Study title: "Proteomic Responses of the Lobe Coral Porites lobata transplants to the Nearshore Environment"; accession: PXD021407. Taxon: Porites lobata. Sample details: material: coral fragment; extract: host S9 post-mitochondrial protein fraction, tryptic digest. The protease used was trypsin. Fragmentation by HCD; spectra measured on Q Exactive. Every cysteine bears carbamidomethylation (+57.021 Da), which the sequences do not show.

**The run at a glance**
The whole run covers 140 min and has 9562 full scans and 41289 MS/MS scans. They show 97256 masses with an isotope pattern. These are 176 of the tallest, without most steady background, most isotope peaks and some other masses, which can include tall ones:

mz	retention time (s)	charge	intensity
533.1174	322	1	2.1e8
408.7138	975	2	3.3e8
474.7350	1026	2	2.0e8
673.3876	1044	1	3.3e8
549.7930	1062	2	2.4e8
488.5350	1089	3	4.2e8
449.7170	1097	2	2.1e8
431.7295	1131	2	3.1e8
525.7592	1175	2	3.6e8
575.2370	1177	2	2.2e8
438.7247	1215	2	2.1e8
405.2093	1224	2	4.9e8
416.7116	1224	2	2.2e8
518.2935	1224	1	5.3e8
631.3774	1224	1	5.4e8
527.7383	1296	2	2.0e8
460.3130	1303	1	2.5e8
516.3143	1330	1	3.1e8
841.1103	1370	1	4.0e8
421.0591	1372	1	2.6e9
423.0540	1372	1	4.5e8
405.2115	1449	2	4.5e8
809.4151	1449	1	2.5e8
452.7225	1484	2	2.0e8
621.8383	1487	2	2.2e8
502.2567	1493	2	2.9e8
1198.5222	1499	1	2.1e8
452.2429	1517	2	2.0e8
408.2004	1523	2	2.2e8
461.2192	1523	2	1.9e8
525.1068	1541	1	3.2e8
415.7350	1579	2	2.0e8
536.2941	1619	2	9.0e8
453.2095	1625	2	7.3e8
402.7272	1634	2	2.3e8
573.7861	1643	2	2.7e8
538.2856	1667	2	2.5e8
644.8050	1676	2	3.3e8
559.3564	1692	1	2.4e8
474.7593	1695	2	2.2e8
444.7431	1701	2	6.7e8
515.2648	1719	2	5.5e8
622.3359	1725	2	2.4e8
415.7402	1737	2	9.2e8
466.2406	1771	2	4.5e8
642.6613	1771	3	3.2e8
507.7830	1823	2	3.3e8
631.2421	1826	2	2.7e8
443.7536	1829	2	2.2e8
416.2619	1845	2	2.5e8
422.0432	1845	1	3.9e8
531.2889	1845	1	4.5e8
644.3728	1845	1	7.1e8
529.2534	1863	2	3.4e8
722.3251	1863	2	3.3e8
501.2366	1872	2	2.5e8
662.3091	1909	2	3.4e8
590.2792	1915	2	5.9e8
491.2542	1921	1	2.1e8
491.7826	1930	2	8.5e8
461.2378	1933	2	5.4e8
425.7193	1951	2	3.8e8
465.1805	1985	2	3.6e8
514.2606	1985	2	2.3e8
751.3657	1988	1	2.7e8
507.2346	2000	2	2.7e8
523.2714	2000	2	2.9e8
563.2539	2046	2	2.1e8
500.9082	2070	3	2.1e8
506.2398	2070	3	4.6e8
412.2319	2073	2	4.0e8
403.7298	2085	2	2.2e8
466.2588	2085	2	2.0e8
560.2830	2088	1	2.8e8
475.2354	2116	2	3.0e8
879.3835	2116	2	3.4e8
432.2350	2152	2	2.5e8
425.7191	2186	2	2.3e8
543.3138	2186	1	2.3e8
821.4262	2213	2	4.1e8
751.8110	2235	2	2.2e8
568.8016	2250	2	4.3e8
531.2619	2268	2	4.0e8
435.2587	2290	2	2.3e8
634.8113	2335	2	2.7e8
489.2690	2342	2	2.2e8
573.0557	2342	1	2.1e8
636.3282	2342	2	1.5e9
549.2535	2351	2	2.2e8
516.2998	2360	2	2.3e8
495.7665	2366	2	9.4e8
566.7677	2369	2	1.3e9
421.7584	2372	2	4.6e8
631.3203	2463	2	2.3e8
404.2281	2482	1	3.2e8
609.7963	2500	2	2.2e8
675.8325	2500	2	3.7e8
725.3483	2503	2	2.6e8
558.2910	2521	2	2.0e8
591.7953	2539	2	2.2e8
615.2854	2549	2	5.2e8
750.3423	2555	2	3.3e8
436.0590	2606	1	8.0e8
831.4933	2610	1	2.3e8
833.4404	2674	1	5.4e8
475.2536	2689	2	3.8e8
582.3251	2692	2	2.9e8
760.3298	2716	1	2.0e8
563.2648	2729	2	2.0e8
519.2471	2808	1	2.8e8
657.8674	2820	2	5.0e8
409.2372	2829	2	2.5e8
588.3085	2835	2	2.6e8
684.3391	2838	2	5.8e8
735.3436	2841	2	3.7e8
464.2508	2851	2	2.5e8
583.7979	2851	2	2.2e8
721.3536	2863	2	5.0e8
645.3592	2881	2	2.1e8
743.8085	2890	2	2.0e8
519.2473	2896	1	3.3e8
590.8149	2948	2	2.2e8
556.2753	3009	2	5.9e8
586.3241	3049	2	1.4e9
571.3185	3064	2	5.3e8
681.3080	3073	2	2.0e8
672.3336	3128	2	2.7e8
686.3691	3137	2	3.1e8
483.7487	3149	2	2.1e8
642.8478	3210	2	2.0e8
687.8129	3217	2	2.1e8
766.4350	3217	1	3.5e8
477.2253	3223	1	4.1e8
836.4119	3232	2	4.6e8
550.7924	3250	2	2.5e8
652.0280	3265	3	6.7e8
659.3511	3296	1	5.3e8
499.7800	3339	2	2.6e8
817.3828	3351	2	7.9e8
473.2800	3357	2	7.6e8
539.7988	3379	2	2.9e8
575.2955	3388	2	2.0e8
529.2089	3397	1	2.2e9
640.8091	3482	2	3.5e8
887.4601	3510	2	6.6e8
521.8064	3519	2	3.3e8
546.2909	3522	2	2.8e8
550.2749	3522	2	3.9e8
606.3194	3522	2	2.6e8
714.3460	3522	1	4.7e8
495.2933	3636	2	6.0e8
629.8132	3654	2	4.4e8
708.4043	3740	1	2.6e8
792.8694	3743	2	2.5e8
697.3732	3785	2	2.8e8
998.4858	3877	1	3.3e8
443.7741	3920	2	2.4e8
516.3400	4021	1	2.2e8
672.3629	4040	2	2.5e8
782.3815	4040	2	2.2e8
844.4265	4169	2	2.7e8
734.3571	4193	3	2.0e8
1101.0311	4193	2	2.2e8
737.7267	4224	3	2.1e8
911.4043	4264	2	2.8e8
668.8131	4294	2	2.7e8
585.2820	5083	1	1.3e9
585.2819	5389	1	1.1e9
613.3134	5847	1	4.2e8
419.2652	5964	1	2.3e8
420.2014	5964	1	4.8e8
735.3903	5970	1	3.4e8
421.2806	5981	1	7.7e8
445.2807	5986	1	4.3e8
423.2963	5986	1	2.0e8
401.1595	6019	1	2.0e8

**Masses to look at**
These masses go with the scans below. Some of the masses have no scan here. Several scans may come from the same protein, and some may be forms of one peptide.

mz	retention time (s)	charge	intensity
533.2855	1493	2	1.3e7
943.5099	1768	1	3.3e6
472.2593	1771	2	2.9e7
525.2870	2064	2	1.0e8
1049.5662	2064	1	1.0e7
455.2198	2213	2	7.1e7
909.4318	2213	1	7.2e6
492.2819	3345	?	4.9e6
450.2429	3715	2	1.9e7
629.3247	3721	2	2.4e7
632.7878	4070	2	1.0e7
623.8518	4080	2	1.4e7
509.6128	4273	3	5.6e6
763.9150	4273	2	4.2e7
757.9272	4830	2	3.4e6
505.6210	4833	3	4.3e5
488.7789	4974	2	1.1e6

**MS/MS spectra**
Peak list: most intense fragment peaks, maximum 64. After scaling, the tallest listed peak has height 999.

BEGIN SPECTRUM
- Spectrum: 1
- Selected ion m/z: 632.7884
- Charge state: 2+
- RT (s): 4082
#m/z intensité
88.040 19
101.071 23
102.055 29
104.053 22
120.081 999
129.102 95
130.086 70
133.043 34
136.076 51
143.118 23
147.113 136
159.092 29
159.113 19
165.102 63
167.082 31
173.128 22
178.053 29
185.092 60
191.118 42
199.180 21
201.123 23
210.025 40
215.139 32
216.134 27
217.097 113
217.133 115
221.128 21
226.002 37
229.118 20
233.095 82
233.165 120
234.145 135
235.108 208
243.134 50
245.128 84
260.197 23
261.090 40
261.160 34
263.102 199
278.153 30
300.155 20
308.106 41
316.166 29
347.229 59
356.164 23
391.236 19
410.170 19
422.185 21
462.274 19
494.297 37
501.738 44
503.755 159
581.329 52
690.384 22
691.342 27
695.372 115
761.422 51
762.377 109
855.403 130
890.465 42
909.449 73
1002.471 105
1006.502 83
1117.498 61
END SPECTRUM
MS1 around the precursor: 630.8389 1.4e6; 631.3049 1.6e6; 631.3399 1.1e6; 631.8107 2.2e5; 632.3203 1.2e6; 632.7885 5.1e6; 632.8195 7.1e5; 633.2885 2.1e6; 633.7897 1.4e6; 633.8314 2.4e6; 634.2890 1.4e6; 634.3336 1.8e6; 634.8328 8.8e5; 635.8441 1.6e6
Plausible peptides:
  FDFCNSFLSK - 0.99
Fragment matches: imm(D) at 88.040 | imm(F) at 120.081 | y1-H2O at 129.102 | y1-NH3 at 130.086 | imm(C(cam)) at 133.043 | y1 at 147.113 | LS-CO internal at 173.128 | LS internal at 201.123 | y2-H2O at 216.134 | FL-CO internal at 233.165 | y2 at 234.145 | a2 at 235.108 | FL internal at 261.160 | b2 at 263.102 | FC internal at 308.106 | y3 at 347.229 | b3 at 410.170 | y4 at 494.297 | y8++ at 501.738 | y5 at 581.329 | y6 at 695.372 | y7 at 855.403 | y8 at 1002.471 | y9 at 1117.498

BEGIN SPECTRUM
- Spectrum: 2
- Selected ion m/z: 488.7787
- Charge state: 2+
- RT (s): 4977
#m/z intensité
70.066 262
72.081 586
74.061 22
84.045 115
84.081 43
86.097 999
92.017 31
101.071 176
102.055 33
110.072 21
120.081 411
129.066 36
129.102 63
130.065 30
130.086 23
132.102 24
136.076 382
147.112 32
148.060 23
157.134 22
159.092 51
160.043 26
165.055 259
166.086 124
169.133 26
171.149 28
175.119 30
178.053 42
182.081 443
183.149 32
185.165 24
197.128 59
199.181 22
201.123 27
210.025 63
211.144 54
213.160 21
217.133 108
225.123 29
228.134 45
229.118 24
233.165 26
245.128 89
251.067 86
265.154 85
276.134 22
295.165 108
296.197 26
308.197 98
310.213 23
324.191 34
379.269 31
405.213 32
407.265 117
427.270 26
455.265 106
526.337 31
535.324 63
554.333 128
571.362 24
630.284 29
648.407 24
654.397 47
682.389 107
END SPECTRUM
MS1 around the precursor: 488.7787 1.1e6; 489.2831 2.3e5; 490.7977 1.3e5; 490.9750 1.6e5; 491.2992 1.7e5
Plausible peptides:
  FPPLVQLY - 0.95
Fragment matches: imm(P) at 70.066 | imm(V) at 72.081 | imm(Q-NH3) at 84.045 | imm(L/I) at 86.097 | imm(Q) at 101.071 | imm(F) at 120.081 | imm(Y) at 136.076 | y1 at 182.081 | PL-CO internal at 183.149 | LV-CO internal at 185.165 | PL internal at 211.144 | LV internal at 213.160 | a2 at 217.133 | VQ internal at 228.134 | b2 at 245.128 | y2 at 295.165 | PPL internal at 308.197 | PLV internal at 310.213 | y3-H2O at 405.213 | PPLV internal at 407.265 | a4 at 427.270 | b4 at 455.265 | a5 at 526.337 | PPLVQ internal at 535.324 | b5 at 554.333 | PPLVQL internal at 648.407 | a6 at 654.397 | b6 at 682.389

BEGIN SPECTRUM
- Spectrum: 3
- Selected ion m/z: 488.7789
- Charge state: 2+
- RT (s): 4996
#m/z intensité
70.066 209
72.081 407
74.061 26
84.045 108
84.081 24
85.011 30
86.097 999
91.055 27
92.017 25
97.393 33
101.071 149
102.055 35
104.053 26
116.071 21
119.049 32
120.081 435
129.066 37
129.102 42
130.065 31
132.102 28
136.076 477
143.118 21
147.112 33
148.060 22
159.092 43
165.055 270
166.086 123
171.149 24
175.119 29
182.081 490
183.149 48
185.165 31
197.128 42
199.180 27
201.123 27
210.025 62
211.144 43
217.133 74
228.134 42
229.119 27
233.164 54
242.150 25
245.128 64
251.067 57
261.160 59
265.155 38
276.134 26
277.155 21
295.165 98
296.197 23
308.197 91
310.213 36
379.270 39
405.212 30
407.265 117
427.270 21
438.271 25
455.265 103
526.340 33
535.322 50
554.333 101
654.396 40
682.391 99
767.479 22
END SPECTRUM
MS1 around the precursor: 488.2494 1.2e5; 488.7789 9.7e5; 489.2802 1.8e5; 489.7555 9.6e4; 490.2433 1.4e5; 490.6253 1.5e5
Same precursor as scan 2 and at about the same time. The peaks in common include that scan's b2, b4, b5, b6, y1 and y2.
Plausible peptides:
  FPPLVQLY - 0.95
Fragment matches: imm(P) at 70.066 | imm(V) at 72.081 | imm(Q-NH3) at 84.045 | imm(L/I) at 86.097 | imm(Q) at 101.071 | imm(F) at 120.081 | imm(Y) at 136.076 | y1 at 182.081 | PL-CO internal at 183.149 | PL internal at 211.144 | a2 at 217.133 | VQ internal at 228.134 | QL internal at 242.150 | b2 at 245.128 | y2-H2O at 277.155 | y2 at 295.165 | PPL internal at 308.197 | PLV internal at 310.213 | y3-H2O at 405.212 | PPLV internal at 407.265 | a4 at 427.270 | PLVQ internal at 438.271 | b4 at 455.265 | a5 at 526.340 | PPLVQ internal at 535.322 | b5 at 554.333 | a6 at 654.396 | b6 at 682.391

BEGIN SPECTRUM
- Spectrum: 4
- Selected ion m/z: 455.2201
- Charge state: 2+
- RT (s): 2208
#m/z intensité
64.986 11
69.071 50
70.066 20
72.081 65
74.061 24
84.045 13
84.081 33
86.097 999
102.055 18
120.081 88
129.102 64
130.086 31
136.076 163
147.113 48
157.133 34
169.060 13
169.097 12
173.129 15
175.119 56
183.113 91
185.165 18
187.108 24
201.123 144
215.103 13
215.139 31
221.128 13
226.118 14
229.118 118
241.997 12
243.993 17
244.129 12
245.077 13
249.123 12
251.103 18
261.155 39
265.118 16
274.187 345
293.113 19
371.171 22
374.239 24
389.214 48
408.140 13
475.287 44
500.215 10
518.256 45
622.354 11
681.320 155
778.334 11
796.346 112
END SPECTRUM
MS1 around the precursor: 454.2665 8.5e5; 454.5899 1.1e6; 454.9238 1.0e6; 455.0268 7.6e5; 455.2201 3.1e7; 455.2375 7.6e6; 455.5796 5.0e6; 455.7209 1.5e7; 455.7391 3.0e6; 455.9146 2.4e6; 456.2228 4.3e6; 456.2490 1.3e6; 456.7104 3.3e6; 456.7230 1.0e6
Plausible peptides:
  IDYEDVR - 0.95
Fragment matches: imm(V) at 72.081 | imm(E-H2O) at 84.045 | imm(L/I) at 86.097 | imm(E) at 102.055 | imm(Y) at 136.076 | y1 at 175.119 | DV-CO internal at 187.108 | a2 at 201.123 | DV internal at 215.103 | b2 at 229.118 | ED internal at 245.077 | YE-CO internal at 265.118 | y2 at 274.187 | YE internal at 293.113 | y3 at 389.214 | DYE internal at 408.140 | y4 at 518.256 | y5 at 681.320 | y6-H2O at 778.334 | y6 at 796.346

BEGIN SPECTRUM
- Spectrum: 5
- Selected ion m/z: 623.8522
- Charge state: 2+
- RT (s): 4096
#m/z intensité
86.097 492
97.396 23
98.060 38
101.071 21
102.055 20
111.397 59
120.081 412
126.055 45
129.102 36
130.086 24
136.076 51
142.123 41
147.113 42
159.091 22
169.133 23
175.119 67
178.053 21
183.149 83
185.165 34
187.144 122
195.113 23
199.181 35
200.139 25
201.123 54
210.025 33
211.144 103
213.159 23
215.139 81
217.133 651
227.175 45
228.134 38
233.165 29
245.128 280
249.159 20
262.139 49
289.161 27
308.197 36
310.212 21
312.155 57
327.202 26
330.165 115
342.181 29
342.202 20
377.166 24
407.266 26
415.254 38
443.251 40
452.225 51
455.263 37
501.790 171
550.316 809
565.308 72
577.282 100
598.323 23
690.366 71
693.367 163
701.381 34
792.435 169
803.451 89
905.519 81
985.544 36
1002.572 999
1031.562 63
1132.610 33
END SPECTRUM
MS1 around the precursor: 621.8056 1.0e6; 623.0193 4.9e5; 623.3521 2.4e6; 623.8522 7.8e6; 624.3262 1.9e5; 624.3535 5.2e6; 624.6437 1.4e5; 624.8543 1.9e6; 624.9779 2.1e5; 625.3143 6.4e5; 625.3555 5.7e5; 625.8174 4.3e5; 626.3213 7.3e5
Against scan 3, the neutral mass is about 270.15 Da heavier. Recurring here: that scan's b2 and b4. Moved by the same mass: scan 3's y1 to 452.225 (y3 here), y2 to 565.308 (y4 here).
Plausible peptides:
  FPPLVQLYNR - 0.99
Fragment matches: imm(L/I) at 86.097 | imm(Q) at 101.071 | imm(F) at 120.081 | imm(Y) at 136.076 | y1 at 175.119 | PL-CO internal at 183.149 | LV-CO internal at 185.165 | PP internal at 195.113 | VQ-CO internal at 200.139 | PL internal at 211.144 | LV internal at 213.159 | a2 at 217.133 | VQ internal at 228.134 | b2 at 245.128 | y2 at 289.161 | PPL internal at 308.197 | PLV internal at 310.212 | b3 at 342.181 | PPLV internal at 407.266 | y3 at 452.225 | b4 at 455.263 | y8++ at 501.790 | y9++ at 550.316 | y4 at 565.308 | y5 at 693.367 | y6 at 792.435 | y7 at 905.519 | y8-NH3 at 985.544 | y8 at 1002.572

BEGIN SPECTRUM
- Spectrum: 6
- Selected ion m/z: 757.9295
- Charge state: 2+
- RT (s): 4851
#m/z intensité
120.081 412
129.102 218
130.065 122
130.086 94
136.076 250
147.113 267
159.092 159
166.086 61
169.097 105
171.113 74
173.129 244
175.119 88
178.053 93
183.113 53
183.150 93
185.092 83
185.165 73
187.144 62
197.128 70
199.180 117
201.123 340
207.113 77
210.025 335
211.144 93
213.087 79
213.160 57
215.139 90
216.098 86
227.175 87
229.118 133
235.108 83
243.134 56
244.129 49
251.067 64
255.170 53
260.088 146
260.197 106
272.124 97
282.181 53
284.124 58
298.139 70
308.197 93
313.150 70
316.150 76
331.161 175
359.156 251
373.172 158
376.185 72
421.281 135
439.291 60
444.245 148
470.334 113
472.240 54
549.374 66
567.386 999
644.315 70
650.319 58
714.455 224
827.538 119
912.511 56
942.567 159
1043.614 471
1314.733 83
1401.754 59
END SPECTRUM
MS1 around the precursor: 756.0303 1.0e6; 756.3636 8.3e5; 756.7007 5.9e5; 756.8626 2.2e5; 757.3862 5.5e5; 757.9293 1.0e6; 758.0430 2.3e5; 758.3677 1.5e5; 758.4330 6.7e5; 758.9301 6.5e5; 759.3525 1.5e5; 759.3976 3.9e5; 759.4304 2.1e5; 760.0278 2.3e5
Plausible peptides:
  ISDGVTDLFPPLIK - 0.99
Fragment matches: imm(F) at 120.081 | y1-H2O at 129.102 | y1-NH3 at 130.086 | y1 at 147.113 | a2 at 173.129 | b2-H2O at 183.113 | PL-CO internal at 183.150 | LI-CO internal at 199.180 | b2 at 201.123 | PL internal at 211.144 | LI internal at 227.175 | DL internal at 229.118 | SDG internal at 260.088 | y2 at 260.197 | DGV internal at 272.124 | b3-H2O at 298.139 | PPL internal at 308.197 | b3 at 316.150 | SDGV internal at 359.156 | b4 at 373.172 | DLF internal at 376.185 | PPLI internal at 421.281 | a5 at 444.245 | y4 at 470.334 | b5 at 472.240 | y5 at 567.386 | y6 at 714.455 | y7 at 827.538 | y8 at 942.567 | y9 at 1043.614 | y12 at 1314.733 | y13 at 1401.754

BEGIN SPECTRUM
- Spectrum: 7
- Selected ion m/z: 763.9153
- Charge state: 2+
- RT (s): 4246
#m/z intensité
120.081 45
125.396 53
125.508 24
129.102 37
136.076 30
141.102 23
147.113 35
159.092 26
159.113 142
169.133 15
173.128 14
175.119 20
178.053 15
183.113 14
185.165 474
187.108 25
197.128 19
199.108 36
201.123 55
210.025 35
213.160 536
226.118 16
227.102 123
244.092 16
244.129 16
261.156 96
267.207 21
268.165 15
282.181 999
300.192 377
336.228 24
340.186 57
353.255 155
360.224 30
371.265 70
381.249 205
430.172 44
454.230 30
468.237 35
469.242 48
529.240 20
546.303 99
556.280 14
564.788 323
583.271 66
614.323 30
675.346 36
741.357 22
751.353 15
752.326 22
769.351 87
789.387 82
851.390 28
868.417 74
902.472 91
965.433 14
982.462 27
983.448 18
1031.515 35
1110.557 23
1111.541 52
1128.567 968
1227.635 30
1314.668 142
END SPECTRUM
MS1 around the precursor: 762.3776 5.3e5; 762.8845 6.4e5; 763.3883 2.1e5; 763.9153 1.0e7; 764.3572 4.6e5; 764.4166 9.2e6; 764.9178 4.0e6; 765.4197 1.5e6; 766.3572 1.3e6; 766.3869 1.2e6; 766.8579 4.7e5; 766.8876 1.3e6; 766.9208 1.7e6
Plausible peptides:
  VLSVPEINEWVNK - 0.99
Fragment matches: y1-H2O at 129.102 | y1 at 147.113 | imm(W) at 159.092 | SV-CO internal at 159.113 | VP-CO internal at 169.133 | LS-CO internal at 173.128 | LS-H2O internal at 183.113 | a2 at 185.165 | SV internal at 187.108 | VP internal at 197.128 | PE-CO internal at 199.108 | LS internal at 201.123 | b2 at 213.160 | PE internal at 227.102 | NE internal at 244.092 | y2-NH3 at 244.129 | y2 at 261.156 | b3-H2O at 282.181 | b3 at 300.192 | PEI internal at 340.186 | y3 at 360.224 | b4-H2O at 381.249 | NEW internal at 430.172 | PEIN internal at 454.230 | NEWV internal at 529.240 | y4 at 546.303 | y9-NH3++ at 556.280 | y9++ at 564.788 | PEINE internal at 583.271 | y10++ at 614.323 | y5 at 675.346 | PEINEW internal at 769.351 | y6 at 789.387 | y7 at 902.472 | y8 at 1031.515 | y9-H2O at 1110.557 | y9-NH3 at 1111.541 | y9 at 1128.567 | y10 at 1227.635 | y11 at 1314.668

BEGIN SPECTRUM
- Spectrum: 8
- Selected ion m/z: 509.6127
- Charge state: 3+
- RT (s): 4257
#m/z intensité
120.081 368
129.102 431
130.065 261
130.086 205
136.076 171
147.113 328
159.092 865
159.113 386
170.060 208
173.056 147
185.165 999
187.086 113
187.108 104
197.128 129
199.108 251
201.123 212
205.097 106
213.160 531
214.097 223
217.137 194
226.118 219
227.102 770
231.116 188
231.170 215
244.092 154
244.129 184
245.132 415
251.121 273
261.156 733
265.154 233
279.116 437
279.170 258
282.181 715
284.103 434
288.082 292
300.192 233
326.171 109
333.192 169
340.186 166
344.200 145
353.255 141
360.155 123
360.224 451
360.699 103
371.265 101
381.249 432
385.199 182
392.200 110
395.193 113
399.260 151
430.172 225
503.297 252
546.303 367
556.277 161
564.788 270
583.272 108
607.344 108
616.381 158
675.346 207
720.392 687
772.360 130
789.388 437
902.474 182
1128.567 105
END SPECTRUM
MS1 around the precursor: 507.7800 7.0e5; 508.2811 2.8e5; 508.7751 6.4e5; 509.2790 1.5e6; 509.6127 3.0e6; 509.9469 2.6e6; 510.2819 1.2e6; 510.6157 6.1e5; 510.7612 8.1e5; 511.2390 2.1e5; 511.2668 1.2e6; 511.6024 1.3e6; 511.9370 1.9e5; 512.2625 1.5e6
Same neutral mass as scan 7, at another charge and at about the same time. Recurring here: scan 7's y2, y3, y4, y5, y6, y7, y9 and y9++.
Plausible peptides:
  VLSVPEINEWVNK - 0.99
Fragment matches: y1-H2O at 129.102 | y1-NH3 at 130.086 | y1 at 147.113 | imm(W) at 159.092 | SV-CO internal at 159.113 | a2 at 185.165 | SV internal at 187.108 | VP internal at 197.128 | PE-CO internal at 199.108 | LS internal at 201.123 | b2 at 213.160 | PE internal at 227.102 | NE internal at 244.092 | y2-NH3 at 244.129 | y2 at 261.156 | b3-H2O at 282.181 | b3 at 300.192 | VPE internal at 326.171 | PEI internal at 340.186 | y3 at 360.224 | a4 at 371.265 | b4-H2O at 381.249 | b4 at 399.260 | NEW internal at 430.172 | y4 at 546.303 | y9-NH3++ at 556.277 | y9++ at 564.788 | PEINE internal at 583.272 | b6-H2O at 607.344 | y5 at 675.346 | y6-NH3 at 772.360 | y6 at 789.388 | y7 at 902.474 | y9 at 1128.567

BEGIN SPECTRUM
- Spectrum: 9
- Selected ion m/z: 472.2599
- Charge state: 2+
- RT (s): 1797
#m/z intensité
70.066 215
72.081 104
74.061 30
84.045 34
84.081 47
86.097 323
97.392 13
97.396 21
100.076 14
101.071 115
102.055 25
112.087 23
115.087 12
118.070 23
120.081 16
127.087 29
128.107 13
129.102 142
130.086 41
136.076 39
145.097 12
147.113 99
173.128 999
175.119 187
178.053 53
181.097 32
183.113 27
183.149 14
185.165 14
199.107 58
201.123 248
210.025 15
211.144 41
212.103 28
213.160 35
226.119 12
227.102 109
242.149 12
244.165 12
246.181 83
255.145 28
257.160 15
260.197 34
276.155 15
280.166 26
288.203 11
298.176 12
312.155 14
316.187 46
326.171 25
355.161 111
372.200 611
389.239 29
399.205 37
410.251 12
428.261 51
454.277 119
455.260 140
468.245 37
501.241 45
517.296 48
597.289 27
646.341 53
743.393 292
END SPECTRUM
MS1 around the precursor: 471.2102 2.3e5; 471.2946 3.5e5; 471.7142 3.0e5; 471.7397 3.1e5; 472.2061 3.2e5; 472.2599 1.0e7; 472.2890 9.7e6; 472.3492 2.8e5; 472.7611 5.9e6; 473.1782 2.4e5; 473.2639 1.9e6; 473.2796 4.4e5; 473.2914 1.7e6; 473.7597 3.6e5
Plausible peptides:
  TVPEQLEK - 0.99
Fragment matches: imm(P) at 70.066 | imm(V) at 72.081 | a1 at 74.061 | imm(E-H2O) at 84.045 | imm(K-NH3) at 84.081 | imm(L/I) at 86.097 | imm(Q) at 101.071 | imm(E) at 102.055 | y1-H2O at 129.102 | y1-NH3 at 130.086 | y1 at 147.113 | a2 at 173.128 | b2-H2O at 183.113 | PE-CO internal at 199.107 | b2 at 201.123 | PE internal at 227.102 | QL internal at 242.149 | y2 at 276.155 | b3-H2O at 280.166 | b3 at 298.176 | VPE internal at 326.171 | PEQ internal at 355.161 | y6++ at 372.200 | y3 at 389.239 | PEQL internal at 468.245 | y4 at 517.296 | PEQLE internal at 597.289 | y5 at 646.341 | y6 at 743.393

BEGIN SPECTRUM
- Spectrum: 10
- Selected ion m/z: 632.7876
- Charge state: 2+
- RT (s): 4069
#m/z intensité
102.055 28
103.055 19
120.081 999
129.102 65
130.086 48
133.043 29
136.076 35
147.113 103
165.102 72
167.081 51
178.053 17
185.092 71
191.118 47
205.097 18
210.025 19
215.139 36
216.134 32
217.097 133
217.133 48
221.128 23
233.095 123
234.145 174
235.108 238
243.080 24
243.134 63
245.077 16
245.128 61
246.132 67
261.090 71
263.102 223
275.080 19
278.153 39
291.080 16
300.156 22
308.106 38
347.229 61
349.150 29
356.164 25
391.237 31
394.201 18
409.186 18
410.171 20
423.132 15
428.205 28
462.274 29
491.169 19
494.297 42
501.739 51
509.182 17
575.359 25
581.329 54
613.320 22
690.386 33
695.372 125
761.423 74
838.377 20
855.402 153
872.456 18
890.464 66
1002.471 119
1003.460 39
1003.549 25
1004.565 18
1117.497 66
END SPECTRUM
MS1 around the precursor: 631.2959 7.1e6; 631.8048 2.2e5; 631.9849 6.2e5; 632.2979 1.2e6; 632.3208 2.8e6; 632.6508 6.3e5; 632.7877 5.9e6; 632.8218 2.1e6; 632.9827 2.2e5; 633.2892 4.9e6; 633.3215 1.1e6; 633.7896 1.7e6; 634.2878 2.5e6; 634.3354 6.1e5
Same precursor as scan 1 and at about the same time. The peaks in common include that scan's y3, y4, y5, y6, y7, y8, y8++ and y9.
Plausible peptides:
  FDFCNSFLSK - 0.99
Fragment matches: imm(F) at 120.081 | y1-H2O at 129.102 | y1-NH3 at 130.086 | imm(C(cam)) at 133.043 | y1 at 147.113 | y2-H2O at 216.134 | y2 at 234.145 | a2 at 235.108 | b2 at 263.102 | CN internal at 275.080 | FC internal at 308.106 | y3 at 347.229 | NSF internal at 349.150 | b3 at 410.171 | DFC internal at 423.132 | y7++ at 428.205 | y4 at 494.297 | y8++ at 501.739 | FCNS internal at 509.182 | y5 at 581.329 | y6 at 695.372 | y7-NH3 at 838.377 | y7 at 855.402 | y8 at 1002.471 | y9 at 1117.497

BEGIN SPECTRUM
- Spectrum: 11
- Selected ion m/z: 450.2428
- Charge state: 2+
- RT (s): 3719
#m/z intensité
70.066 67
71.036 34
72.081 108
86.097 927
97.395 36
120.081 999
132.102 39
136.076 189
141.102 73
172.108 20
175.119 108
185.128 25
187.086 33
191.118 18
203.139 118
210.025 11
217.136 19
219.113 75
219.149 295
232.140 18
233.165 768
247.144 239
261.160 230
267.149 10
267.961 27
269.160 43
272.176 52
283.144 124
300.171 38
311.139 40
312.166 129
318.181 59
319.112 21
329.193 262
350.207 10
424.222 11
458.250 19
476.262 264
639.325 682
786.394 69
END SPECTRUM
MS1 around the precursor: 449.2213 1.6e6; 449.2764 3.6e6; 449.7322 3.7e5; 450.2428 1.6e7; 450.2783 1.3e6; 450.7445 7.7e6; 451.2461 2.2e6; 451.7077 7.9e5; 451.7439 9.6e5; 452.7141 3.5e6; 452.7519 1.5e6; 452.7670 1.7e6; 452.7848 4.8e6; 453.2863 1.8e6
Plausible peptides:
  LFYFPGR - 0.99
Fragment matches: imm(P) at 70.066 | imm(L/I) at 86.097 | imm(F) at 120.081 | imm(Y) at 136.076 | y1 at 175.119 | y2 at 232.140 | a2 at 233.165 | b2 at 261.160 | FY-CO internal at 283.144 | FY internal at 311.139 | y3-NH3 at 312.166 | y3 at 329.193 | b3 at 424.222 | y4-H2O at 458.250 | y4 at 476.262 | y5 at 639.325 | y6 at 786.394

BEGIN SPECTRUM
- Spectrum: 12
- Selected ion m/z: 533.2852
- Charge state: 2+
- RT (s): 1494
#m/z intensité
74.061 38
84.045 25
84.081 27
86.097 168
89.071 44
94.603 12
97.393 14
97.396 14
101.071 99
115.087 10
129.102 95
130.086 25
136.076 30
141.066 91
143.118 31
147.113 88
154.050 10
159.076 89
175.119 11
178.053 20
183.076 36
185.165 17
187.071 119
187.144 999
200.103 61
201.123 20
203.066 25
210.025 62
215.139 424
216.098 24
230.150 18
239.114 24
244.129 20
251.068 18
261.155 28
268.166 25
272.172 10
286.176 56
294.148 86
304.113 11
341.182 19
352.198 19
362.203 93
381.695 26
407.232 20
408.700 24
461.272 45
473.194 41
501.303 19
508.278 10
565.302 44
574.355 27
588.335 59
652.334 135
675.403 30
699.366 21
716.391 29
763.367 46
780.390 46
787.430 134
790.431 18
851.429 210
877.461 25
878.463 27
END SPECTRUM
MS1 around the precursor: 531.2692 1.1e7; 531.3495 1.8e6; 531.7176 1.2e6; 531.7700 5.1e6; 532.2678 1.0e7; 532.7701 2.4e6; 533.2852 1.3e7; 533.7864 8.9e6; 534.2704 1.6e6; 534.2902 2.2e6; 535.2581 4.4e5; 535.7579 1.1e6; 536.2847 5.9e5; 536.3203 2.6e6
Plausible peptides:
  TLAQSGTIM(+15.99)K - 0.99
Fragment matches: a1 at 74.061 | imm(Q-NH3) at 84.045 | imm(K-NH3) at 84.081 | imm(L/I) at 86.097 | imm(Q) at 101.071 | y1-H2O at 129.102 | y1-NH3 at 130.086 | GT-H2O internal at 141.066 | y1 at 147.113 | GT internal at 159.076 | a2 at 187.144 | AQ internal at 200.103 | b2 at 215.139 | QS internal at 216.098 | y2-CH4SO at 230.150 | b3-H2O at 268.166 | b3 at 286.176 | y2 at 294.148 | y7-H2O++ at 381.695 | y3 at 407.232 | y5-CH4SO at 501.303 | y4 at 508.278 | y5 at 565.302 | y6-CH4SO at 588.335 | y6 at 652.334 | y7-CH4SO at 716.391 | y7-NH3 at 763.367 | y7 at 780.390 | y8-CH4SO at 787.430 | y8 at 851.429

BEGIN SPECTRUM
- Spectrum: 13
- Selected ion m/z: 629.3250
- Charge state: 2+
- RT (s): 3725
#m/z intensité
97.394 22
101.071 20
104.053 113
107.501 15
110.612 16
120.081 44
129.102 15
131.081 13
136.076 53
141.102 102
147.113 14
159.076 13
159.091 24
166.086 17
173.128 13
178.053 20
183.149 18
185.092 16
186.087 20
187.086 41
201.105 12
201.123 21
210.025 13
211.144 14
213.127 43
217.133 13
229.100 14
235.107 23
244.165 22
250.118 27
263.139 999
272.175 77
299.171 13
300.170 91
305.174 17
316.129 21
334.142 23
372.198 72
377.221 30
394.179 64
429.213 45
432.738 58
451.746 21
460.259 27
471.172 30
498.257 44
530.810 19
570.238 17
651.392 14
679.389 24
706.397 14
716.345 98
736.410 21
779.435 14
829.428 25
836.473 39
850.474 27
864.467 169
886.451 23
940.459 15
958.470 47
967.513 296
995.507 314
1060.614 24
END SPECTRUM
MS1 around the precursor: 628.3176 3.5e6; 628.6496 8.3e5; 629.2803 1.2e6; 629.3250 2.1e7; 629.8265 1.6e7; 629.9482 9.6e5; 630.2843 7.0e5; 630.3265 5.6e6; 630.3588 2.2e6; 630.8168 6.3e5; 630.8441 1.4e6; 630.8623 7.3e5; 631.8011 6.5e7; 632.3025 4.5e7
Plausible peptides:
  ASGRPPLGQMPF - 0.99
Fragment matches: imm(Q) at 101.071 | imm(M) at 104.053 | imm(F) at 120.081 | a2 at 131.081 | b2 at 159.076 | y1 at 166.086 | PL-CO internal at 183.149 | GQ internal at 186.087 | MP-CO internal at 201.105 | PL internal at 211.144 | MP internal at 229.100 | y2 at 263.139 | LGQ internal at 299.171 | b4 at 372.198 | y3 at 394.179 | b9++ at 432.738 | b10++ at 498.257 | a7 at 651.392 | b7 at 679.389 | b8 at 736.410 | a9 at 836.473 | b9 at 864.467 | y8 at 886.451 | a10 at 967.513 | b10 at 995.507

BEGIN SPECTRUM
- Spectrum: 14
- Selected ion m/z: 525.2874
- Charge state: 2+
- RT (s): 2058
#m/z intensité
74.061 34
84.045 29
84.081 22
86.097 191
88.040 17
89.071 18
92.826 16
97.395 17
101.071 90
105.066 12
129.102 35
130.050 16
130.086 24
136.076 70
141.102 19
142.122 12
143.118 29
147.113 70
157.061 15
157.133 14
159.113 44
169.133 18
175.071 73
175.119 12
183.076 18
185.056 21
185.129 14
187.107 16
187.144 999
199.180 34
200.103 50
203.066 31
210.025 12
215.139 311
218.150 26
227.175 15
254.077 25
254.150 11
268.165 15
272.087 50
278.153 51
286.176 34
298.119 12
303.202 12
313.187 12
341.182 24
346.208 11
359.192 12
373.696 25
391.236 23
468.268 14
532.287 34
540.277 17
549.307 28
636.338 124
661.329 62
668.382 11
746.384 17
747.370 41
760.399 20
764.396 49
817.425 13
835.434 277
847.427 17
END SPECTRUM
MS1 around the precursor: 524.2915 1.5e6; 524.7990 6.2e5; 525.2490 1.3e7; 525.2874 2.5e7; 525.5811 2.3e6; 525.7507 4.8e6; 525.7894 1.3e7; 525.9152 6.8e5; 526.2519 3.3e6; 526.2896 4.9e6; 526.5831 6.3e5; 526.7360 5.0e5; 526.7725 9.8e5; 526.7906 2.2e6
Relative to scan 12, the neutral mass is about 16.00 Da lighter. Shared peaks include scan 12's b2, b3 and y1. Shifted by that mass: that scan's y2 to 278.153, y3 to 391.236, y5 to 549.307, y6 to 636.338, y7 to 764.396.
Plausible peptides:
  TLAQSGTIMK - 0.99
Fragment matches: a1 at 74.061 | imm(Q-NH3) at 84.045 | imm(K-NH3) at 84.081 | imm(L/I) at 86.097 | imm(Q) at 101.071 | y1-H2O at 129.102 | y1-NH3 at 130.086 | y1 at 147.113 | LA-CO internal at 157.133 | LA internal at 185.129 | a2 at 187.144 | AQ internal at 200.103 | b2 at 215.139 | b3-H2O at 268.165 | y2 at 278.153 | b3 at 286.176 | LAQ internal at 313.187 | SGTI internal at 359.192 | y7-H2O++ at 373.696 | y3 at 391.236 | b6-H2O at 540.277 | y5 at 549.307 | y6 at 636.338 | y7-H2O at 746.384 | y7-NH3 at 747.370 | y7 at 764.396 | y8-H2O at 817.425 | y8 at 835.434

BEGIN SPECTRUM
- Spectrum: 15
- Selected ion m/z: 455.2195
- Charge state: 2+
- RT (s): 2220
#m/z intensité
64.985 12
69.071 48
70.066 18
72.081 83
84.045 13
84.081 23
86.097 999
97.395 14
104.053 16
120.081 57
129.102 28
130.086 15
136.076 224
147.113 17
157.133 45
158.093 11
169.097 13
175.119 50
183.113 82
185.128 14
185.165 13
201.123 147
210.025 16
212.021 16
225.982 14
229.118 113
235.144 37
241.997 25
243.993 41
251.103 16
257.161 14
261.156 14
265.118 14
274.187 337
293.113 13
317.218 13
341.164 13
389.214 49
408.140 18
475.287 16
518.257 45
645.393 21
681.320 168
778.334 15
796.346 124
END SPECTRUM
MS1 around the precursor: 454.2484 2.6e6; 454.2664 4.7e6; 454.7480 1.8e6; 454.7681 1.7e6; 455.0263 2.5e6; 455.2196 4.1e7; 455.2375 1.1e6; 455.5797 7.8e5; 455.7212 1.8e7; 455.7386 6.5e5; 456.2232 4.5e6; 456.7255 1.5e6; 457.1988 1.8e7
The same precursor as scan 4 and at about the same time. The peaks in common include that scan's b2, y1, y2, y3, y4, y5 and y6.
Plausible peptides:
  IDYEDVR - 0.95
Fragment matches: imm(V) at 72.081 | imm(E-H2O) at 84.045 | imm(L/I) at 86.097 | imm(Y) at 136.076 | y1-NH3 at 158.093 | y1 at 175.119 | a2 at 201.123 | b2 at 229.118 | y2-NH3 at 257.161 | YE-CO internal at 265.118 | y2 at 274.187 | YE internal at 293.113 | y5++ at 341.164 | y3 at 389.214 | DYE internal at 408.140 | y4 at 518.257 | y5 at 681.320 | y6-H2O at 778.334 | y6 at 796.346

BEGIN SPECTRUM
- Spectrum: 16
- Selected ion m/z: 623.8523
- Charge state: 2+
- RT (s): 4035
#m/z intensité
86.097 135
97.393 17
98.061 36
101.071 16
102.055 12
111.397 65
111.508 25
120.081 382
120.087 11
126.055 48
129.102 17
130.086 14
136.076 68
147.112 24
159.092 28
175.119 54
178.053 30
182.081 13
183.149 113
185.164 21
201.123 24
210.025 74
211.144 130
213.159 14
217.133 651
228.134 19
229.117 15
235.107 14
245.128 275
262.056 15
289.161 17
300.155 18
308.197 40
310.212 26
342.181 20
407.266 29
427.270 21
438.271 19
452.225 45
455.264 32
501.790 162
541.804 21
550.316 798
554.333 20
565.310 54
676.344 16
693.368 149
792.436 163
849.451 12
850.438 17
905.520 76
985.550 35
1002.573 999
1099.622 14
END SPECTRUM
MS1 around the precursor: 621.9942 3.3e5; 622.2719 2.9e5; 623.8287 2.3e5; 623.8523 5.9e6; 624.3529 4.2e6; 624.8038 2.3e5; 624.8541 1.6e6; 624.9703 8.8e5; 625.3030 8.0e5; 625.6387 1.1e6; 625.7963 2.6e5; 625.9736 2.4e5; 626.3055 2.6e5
Same precursor as scan 5. The peaks in common include scan 5's y3, y4, y5, y6, y7, y8, y8++ and y9++.
Plausible peptides:
  FPPLVQLYNR - 0.99
Fragment matches: imm(L/I) at 86.097 | imm(Q) at 101.071 | imm(F) at 120.081 | imm(Y) at 136.076 | y1 at 175.119 | PL-CO internal at 183.149 | LV-CO internal at 185.164 | PL internal at 211.144 | LV internal at 213.159 | a2 at 217.133 | VQ internal at 228.134 | b2 at 245.128 | y2 at 289.161 | PPL internal at 308.197 | PLV internal at 310.212 | b3 at 342.181 | PPLV internal at 407.266 | a4 at 427.270 | PLVQ internal at 438.271 | y3 at 452.225 | b4 at 455.264 | y8++ at 501.790 | y9-NH3++ at 541.804 | y9++ at 550.316 | b5 at 554.333 | y4 at 565.310 | y5-NH3 at 676.344 | y5 at 693.368 | y6 at 792.436 | y7 at 905.520 | y8-NH3 at 985.550 | y8 at 1002.573 | y9 at 1099.622

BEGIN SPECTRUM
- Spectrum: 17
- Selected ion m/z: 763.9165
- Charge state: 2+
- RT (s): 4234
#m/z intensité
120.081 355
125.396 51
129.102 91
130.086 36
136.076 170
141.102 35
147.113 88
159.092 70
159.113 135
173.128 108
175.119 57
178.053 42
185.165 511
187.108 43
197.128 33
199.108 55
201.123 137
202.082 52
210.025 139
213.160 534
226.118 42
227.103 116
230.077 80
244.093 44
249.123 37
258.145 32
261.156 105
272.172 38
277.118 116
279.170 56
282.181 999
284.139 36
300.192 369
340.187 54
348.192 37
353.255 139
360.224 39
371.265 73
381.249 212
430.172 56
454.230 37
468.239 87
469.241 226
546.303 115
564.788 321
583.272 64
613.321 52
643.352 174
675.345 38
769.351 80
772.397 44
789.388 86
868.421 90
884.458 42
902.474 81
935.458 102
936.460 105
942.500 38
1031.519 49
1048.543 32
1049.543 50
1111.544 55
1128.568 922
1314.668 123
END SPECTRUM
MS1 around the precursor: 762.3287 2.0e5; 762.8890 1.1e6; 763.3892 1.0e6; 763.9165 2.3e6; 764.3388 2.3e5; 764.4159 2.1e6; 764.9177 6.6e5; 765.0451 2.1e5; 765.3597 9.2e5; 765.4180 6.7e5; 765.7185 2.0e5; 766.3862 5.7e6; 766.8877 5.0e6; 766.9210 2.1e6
Same neutral mass as scan 8, at another charge and at about the same time. Recurring here: scan 8's y2, y3, y4, y5, y6, y7, y9 and y9++.
Plausible peptides:
  VLSVPEINEWVNK - 0.99
Fragment matches: y1-H2O at 129.102 | y1-NH3 at 130.086 | y1 at 147.113 | imm(W) at 159.092 | SV-CO internal at 159.113 | LS-CO internal at 173.128 | a2 at 185.165 | SV internal at 187.108 | VP internal at 197.128 | PE-CO internal at 199.108 | LS internal at 201.123 | b2 at 213.160 | PE internal at 227.103 | NE internal at 244.093 | y2 at 261.156 | b3-H2O at 282.181 | b3 at 300.192 | PEI internal at 340.187 | y3 at 360.224 | b4-H2O at 381.249 | NEW internal at 430.172 | PEIN internal at 454.230 | y4 at 546.303 | y9++ at 564.788 | PEINE internal at 583.272 | y5 at 675.345 | PEINEW internal at 769.351 | y6 at 789.388 | y7-H2O at 884.458 | y7 at 902.474 | y8 at 1031.519 | y9-NH3 at 1111.544 | y9 at 1128.568 | y11 at 1314.668

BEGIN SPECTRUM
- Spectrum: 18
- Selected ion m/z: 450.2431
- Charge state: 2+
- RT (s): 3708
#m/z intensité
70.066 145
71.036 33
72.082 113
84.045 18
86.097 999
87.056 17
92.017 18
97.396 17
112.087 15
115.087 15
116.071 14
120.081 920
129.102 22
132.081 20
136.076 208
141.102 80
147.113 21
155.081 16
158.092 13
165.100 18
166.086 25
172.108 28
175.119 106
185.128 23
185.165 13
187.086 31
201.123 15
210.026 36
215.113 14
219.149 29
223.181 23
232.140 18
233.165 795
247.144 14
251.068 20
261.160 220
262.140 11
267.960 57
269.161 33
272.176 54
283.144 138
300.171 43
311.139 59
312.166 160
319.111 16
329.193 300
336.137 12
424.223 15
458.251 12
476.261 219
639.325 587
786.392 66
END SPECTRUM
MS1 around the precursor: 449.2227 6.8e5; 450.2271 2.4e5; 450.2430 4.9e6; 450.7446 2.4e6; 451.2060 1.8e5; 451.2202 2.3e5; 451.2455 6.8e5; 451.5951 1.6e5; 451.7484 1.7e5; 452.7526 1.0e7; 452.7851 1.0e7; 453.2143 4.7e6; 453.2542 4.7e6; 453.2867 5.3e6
Same precursor as scan 11 and at about the same time. Recurring here: scan 11's b2, b3, y1, y2, y3, y4, y5 and y6.
Plausible peptides:
  LFYFPGR - 0.99
Fragment matches: imm(P) at 70.066 | imm(L/I) at 86.097 | imm(R-NH3) at 112.087 | imm(F) at 120.081 | imm(Y) at 136.076 | PG internal at 155.081 | y1-NH3 at 158.092 | y1 at 175.119 | y2-NH3 at 215.113 | y2 at 232.140 | a2 at 233.165 | b2 at 261.160 | FY-CO internal at 283.144 | FY internal at 311.139 | y3-NH3 at 312.166 | y3 at 329.193 | b3 at 424.223 | y4-H2O at 458.251 | y4 at 476.261 | y5 at 639.325 | y6 at 786.392

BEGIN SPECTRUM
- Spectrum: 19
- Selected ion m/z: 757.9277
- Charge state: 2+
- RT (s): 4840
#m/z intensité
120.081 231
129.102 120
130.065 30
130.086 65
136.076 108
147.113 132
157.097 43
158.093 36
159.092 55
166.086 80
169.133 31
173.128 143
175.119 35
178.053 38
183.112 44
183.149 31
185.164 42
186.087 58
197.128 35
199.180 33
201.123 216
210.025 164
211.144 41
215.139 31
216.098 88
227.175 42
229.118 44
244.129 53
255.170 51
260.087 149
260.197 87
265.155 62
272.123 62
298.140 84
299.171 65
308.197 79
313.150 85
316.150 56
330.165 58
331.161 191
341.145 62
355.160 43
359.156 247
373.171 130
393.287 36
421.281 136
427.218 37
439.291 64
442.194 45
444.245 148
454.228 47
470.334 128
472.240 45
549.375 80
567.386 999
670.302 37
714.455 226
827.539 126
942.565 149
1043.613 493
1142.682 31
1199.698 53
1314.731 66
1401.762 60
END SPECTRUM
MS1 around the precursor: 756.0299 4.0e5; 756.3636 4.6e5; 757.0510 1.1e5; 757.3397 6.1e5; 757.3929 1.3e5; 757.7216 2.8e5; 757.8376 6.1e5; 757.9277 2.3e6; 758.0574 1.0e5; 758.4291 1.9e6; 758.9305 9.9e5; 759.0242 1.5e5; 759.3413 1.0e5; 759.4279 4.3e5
Same precursor as scan 6 and at about the same time. The peaks in common include that scan's y4, y5, y6, y7, y8, y9, y12 and y13.
Plausible peptides:
  ISDGVTDLFPPLIK - 0.99
Fragment matches: imm(F) at 120.081 | y1-H2O at 129.102 | y1-NH3 at 130.086 | y1 at 147.113 | GV internal at 157.097 | a2 at 173.128 | b2-H2O at 183.112 | PL-CO internal at 183.149 | LI-CO internal at 199.180 | b2 at 201.123 | PL internal at 211.144 | LI internal at 227.175 | DL internal at 229.118 | SDG internal at 260.087 | y2 at 260.197 | DGV internal at 272.123 | b3-H2O at 298.140 | PPL internal at 308.197 | b3 at 316.150 | TDL internal at 330.165 | b4-H2O at 355.160 | SDGV internal at 359.156 | b4 at 373.171 | PPLI internal at 421.281 | a5 at 444.245 | b5-H2O at 454.228 | y4 at 470.334 | b5 at 472.240 | y5 at 567.386 | b7-H2O at 670.302 | y6 at 714.455 | y7 at 827.539 | y8 at 942.565 | y9 at 1043.613 | y10 at 1142.682 | y11 at 1199.698 | y12 at 1314.731 | y13 at 1401.762

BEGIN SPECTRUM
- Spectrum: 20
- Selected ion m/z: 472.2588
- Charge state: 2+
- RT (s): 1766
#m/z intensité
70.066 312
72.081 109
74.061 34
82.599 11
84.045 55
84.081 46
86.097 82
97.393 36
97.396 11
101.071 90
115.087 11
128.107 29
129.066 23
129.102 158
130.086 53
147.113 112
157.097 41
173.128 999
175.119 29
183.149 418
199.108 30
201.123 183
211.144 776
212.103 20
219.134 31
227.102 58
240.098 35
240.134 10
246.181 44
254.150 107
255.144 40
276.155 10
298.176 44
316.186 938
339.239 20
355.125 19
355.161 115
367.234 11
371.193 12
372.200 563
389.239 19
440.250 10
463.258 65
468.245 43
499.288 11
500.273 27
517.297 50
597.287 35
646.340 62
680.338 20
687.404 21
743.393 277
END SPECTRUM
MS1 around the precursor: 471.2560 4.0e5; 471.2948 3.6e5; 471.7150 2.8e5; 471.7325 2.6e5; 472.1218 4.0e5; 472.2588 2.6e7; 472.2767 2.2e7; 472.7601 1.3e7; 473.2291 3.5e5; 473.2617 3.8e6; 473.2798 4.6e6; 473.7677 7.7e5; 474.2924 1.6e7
The same precursor as scan 9. Shared peaks include that scan's b3, y1, y2, y3, y4, y5, y6 and y6++.
Plausible peptides:
  TVPEQLEK - 0.99
Fragment matches: imm(P) at 70.066 | imm(V) at 72.081 | a1 at 74.061 | imm(E-H2O) at 84.045 | imm(K-NH3) at 84.081 | imm(L/I) at 86.097 | imm(Q) at 101.071 | y1-H2O at 129.102 | y1-NH3 at 130.086 | y1 at 147.113 | a2 at 173.128 | PE-CO internal at 199.108 | b2 at 201.123 | PE internal at 227.102 | y2 at 276.155 | b3 at 298.176 | PEQ internal at 355.161 | EQL internal at 371.193 | y6++ at 372.200 | y3 at 389.239 | p-H2O++ at 463.258 | PEQL internal at 468.245 | y4-H2O at 499.288 | y4-NH3 at 500.273 | y4 at 517.297 | PEQLE internal at 597.287 | y5 at 646.340 | y6 at 743.393

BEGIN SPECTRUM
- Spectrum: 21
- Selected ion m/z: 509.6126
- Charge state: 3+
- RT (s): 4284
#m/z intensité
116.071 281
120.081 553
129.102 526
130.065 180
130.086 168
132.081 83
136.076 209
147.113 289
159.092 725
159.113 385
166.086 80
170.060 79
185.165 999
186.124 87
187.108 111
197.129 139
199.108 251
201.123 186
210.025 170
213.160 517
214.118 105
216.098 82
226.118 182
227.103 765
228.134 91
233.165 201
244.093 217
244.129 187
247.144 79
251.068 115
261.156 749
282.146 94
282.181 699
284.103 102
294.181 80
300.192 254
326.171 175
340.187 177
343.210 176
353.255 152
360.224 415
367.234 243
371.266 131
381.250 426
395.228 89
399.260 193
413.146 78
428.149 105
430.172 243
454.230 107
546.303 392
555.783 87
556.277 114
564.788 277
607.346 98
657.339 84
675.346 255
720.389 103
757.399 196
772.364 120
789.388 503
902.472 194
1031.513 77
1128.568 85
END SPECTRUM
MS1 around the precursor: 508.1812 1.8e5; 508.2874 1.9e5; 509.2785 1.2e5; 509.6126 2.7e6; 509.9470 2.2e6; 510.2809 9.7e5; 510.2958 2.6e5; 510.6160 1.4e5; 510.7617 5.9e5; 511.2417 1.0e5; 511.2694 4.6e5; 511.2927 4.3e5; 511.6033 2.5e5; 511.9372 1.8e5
Same neutral mass as scan 7, in a different charge state. Shared peaks include scan 7's y3, y4, y5, y6, y7, y8, y9 and y9++.
Plausible peptides:
  VLSVPEINEWVNK - 0.99
Fragment matches: y1-H2O at 129.102 | y1-NH3 at 130.086 | y1 at 147.113 | imm(W) at 159.092 | SV-CO internal at 159.113 | a2 at 185.165 | VN-CO internal at 186.124 | SV internal at 187.108 | VP internal at 197.129 | PE-CO internal at 199.108 | LS internal at 201.123 | b2 at 213.160 | VN internal at 214.118 | NE-CO internal at 216.098 | PE internal at 227.103 | IN internal at 228.134 | NE internal at 244.093 | y2-NH3 at 244.129 | y2 at 261.156 | b3-H2O at 282.181 | b3 at 300.192 | VPE internal at 326.171 | PEI internal at 340.187 | y3 at 360.224 | a4 at 371.266 | b4-H2O at 381.250 | b4 at 399.260 | NEW internal at 430.172 | PEIN internal at 454.230 | y4 at 546.303 | y9-H2O++ at 555.783 | y9-NH3++ at 556.277 | y9++ at 564.788 | b6-H2O at 607.346 | y5-H2O at 657.339 | y5 at 675.346 | y6-NH3 at 772.364 | y6 at 789.388 | y7 at 902.472 | y8 at 1031.513 | y9 at 1128.568

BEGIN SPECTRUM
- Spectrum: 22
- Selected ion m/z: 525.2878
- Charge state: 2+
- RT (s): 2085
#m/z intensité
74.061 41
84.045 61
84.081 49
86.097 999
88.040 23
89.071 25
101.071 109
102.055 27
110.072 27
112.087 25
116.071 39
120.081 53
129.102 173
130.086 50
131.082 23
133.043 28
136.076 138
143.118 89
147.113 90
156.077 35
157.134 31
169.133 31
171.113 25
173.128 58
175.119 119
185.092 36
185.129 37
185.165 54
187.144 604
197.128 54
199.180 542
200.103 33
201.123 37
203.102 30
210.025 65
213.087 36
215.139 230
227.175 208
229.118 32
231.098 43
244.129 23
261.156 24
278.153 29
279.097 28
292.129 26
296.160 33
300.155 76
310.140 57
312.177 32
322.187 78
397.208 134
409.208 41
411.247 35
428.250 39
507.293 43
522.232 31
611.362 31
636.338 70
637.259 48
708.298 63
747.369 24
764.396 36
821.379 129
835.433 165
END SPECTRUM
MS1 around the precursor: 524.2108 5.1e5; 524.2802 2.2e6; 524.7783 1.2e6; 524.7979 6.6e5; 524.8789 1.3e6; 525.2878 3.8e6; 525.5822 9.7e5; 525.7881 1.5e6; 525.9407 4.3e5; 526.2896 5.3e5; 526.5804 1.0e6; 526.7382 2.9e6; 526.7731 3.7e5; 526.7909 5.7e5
Same precursor as scan 14 and at about the same time. Recurring here: that scan's b2, y1, y2, y6, y7 and y8.
Plausible peptides:
  TLAQSGTIMK - 0.99
Fragment matches: a1 at 74.061 | imm(Q-NH3) at 84.045 | imm(K-NH3) at 84.081 | imm(L/I) at 86.097 | imm(Q) at 101.071 | y1-H2O at 129.102 | y1-NH3 at 130.086 | y1 at 147.113 | LA-CO internal at 157.134 | LA internal at 185.129 | a2 at 187.144 | b2-H2O at 197.128 | AQ internal at 200.103 | b2 at 215.139 | y2 at 278.153 | b4-NH3 at 397.208 | y6 at 636.338 | y7-NH3 at 747.369 | y7 at 764.396 | y8 at 835.433

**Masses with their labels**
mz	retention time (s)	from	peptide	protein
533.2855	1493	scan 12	TLAQSGTIM(+15.99)K	Glutathione S-transferase (A0ABN8Q1B5)
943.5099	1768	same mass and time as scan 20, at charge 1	TVPEQLEK	Glutathione S-transferase (A0ABN8Q1B5)
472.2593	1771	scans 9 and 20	TVPEQLEK	Glutathione S-transferase (A0ABN8Q1B5)
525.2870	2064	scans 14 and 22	TLAQSGTIMK	Glutathione S-transferase (A0ABN8Q1B5)
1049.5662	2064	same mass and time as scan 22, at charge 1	TLAQSGTIMK	Glutathione S-transferase (A0ABN8Q1B5)
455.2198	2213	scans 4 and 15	IDYEDVR	Glutathione S-transferase (A0ABN8Q1B5)
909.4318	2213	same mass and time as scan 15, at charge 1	IDYEDVR	Glutathione S-transferase (A0ABN8Q1B5)
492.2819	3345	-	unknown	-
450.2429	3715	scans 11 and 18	LFYFPGR	Glutathione S-transferase (A0ABN8Q1B5)
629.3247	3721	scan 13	ASGRPPLGQMPF	Glutathione S-transferase (A0ABN8Q1B5)
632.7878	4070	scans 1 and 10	FDFCNSFLSK	Glutathione S-transferase (A0ABN8Q1B5)
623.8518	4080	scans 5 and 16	FPPLVQLYNR	Glutathione S-transferase (A0ABN8Q1B5)
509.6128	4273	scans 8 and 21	VLSVPEINEWVNK	Glutathione S-transferase (A0ABN8Q1B5)
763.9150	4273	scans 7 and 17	VLSVPEINEWVNK	Glutathione S-transferase (A0ABN8Q1B5)
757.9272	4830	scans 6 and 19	ISDGVTDLFPPLIK	Glutathione S-transferase (A0ABN8Q1B5)
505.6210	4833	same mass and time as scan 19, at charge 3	ISDGVTDLFPPLIK	Glutathione S-transferase (A0ABN8Q1B5)
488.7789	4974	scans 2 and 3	FPPLVQLY	Glutathione S-transferase (A0ABN8Q1B5)

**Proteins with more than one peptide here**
- Scans 1, 2, 3, 4, 5, 6, 7, 8, 9, 10, 11, 12, 13, 14, 15, 16, 17, 18, 19, 20, 21 and 22: 10 peptides of Glutathione S-transferase (PLOB_00001231, A0ABN8Q1B5). These scans cover residues 6-12, 27-33, 44-55, 63-72, 94-107, 163-172 and 176-206 of its 212 residues.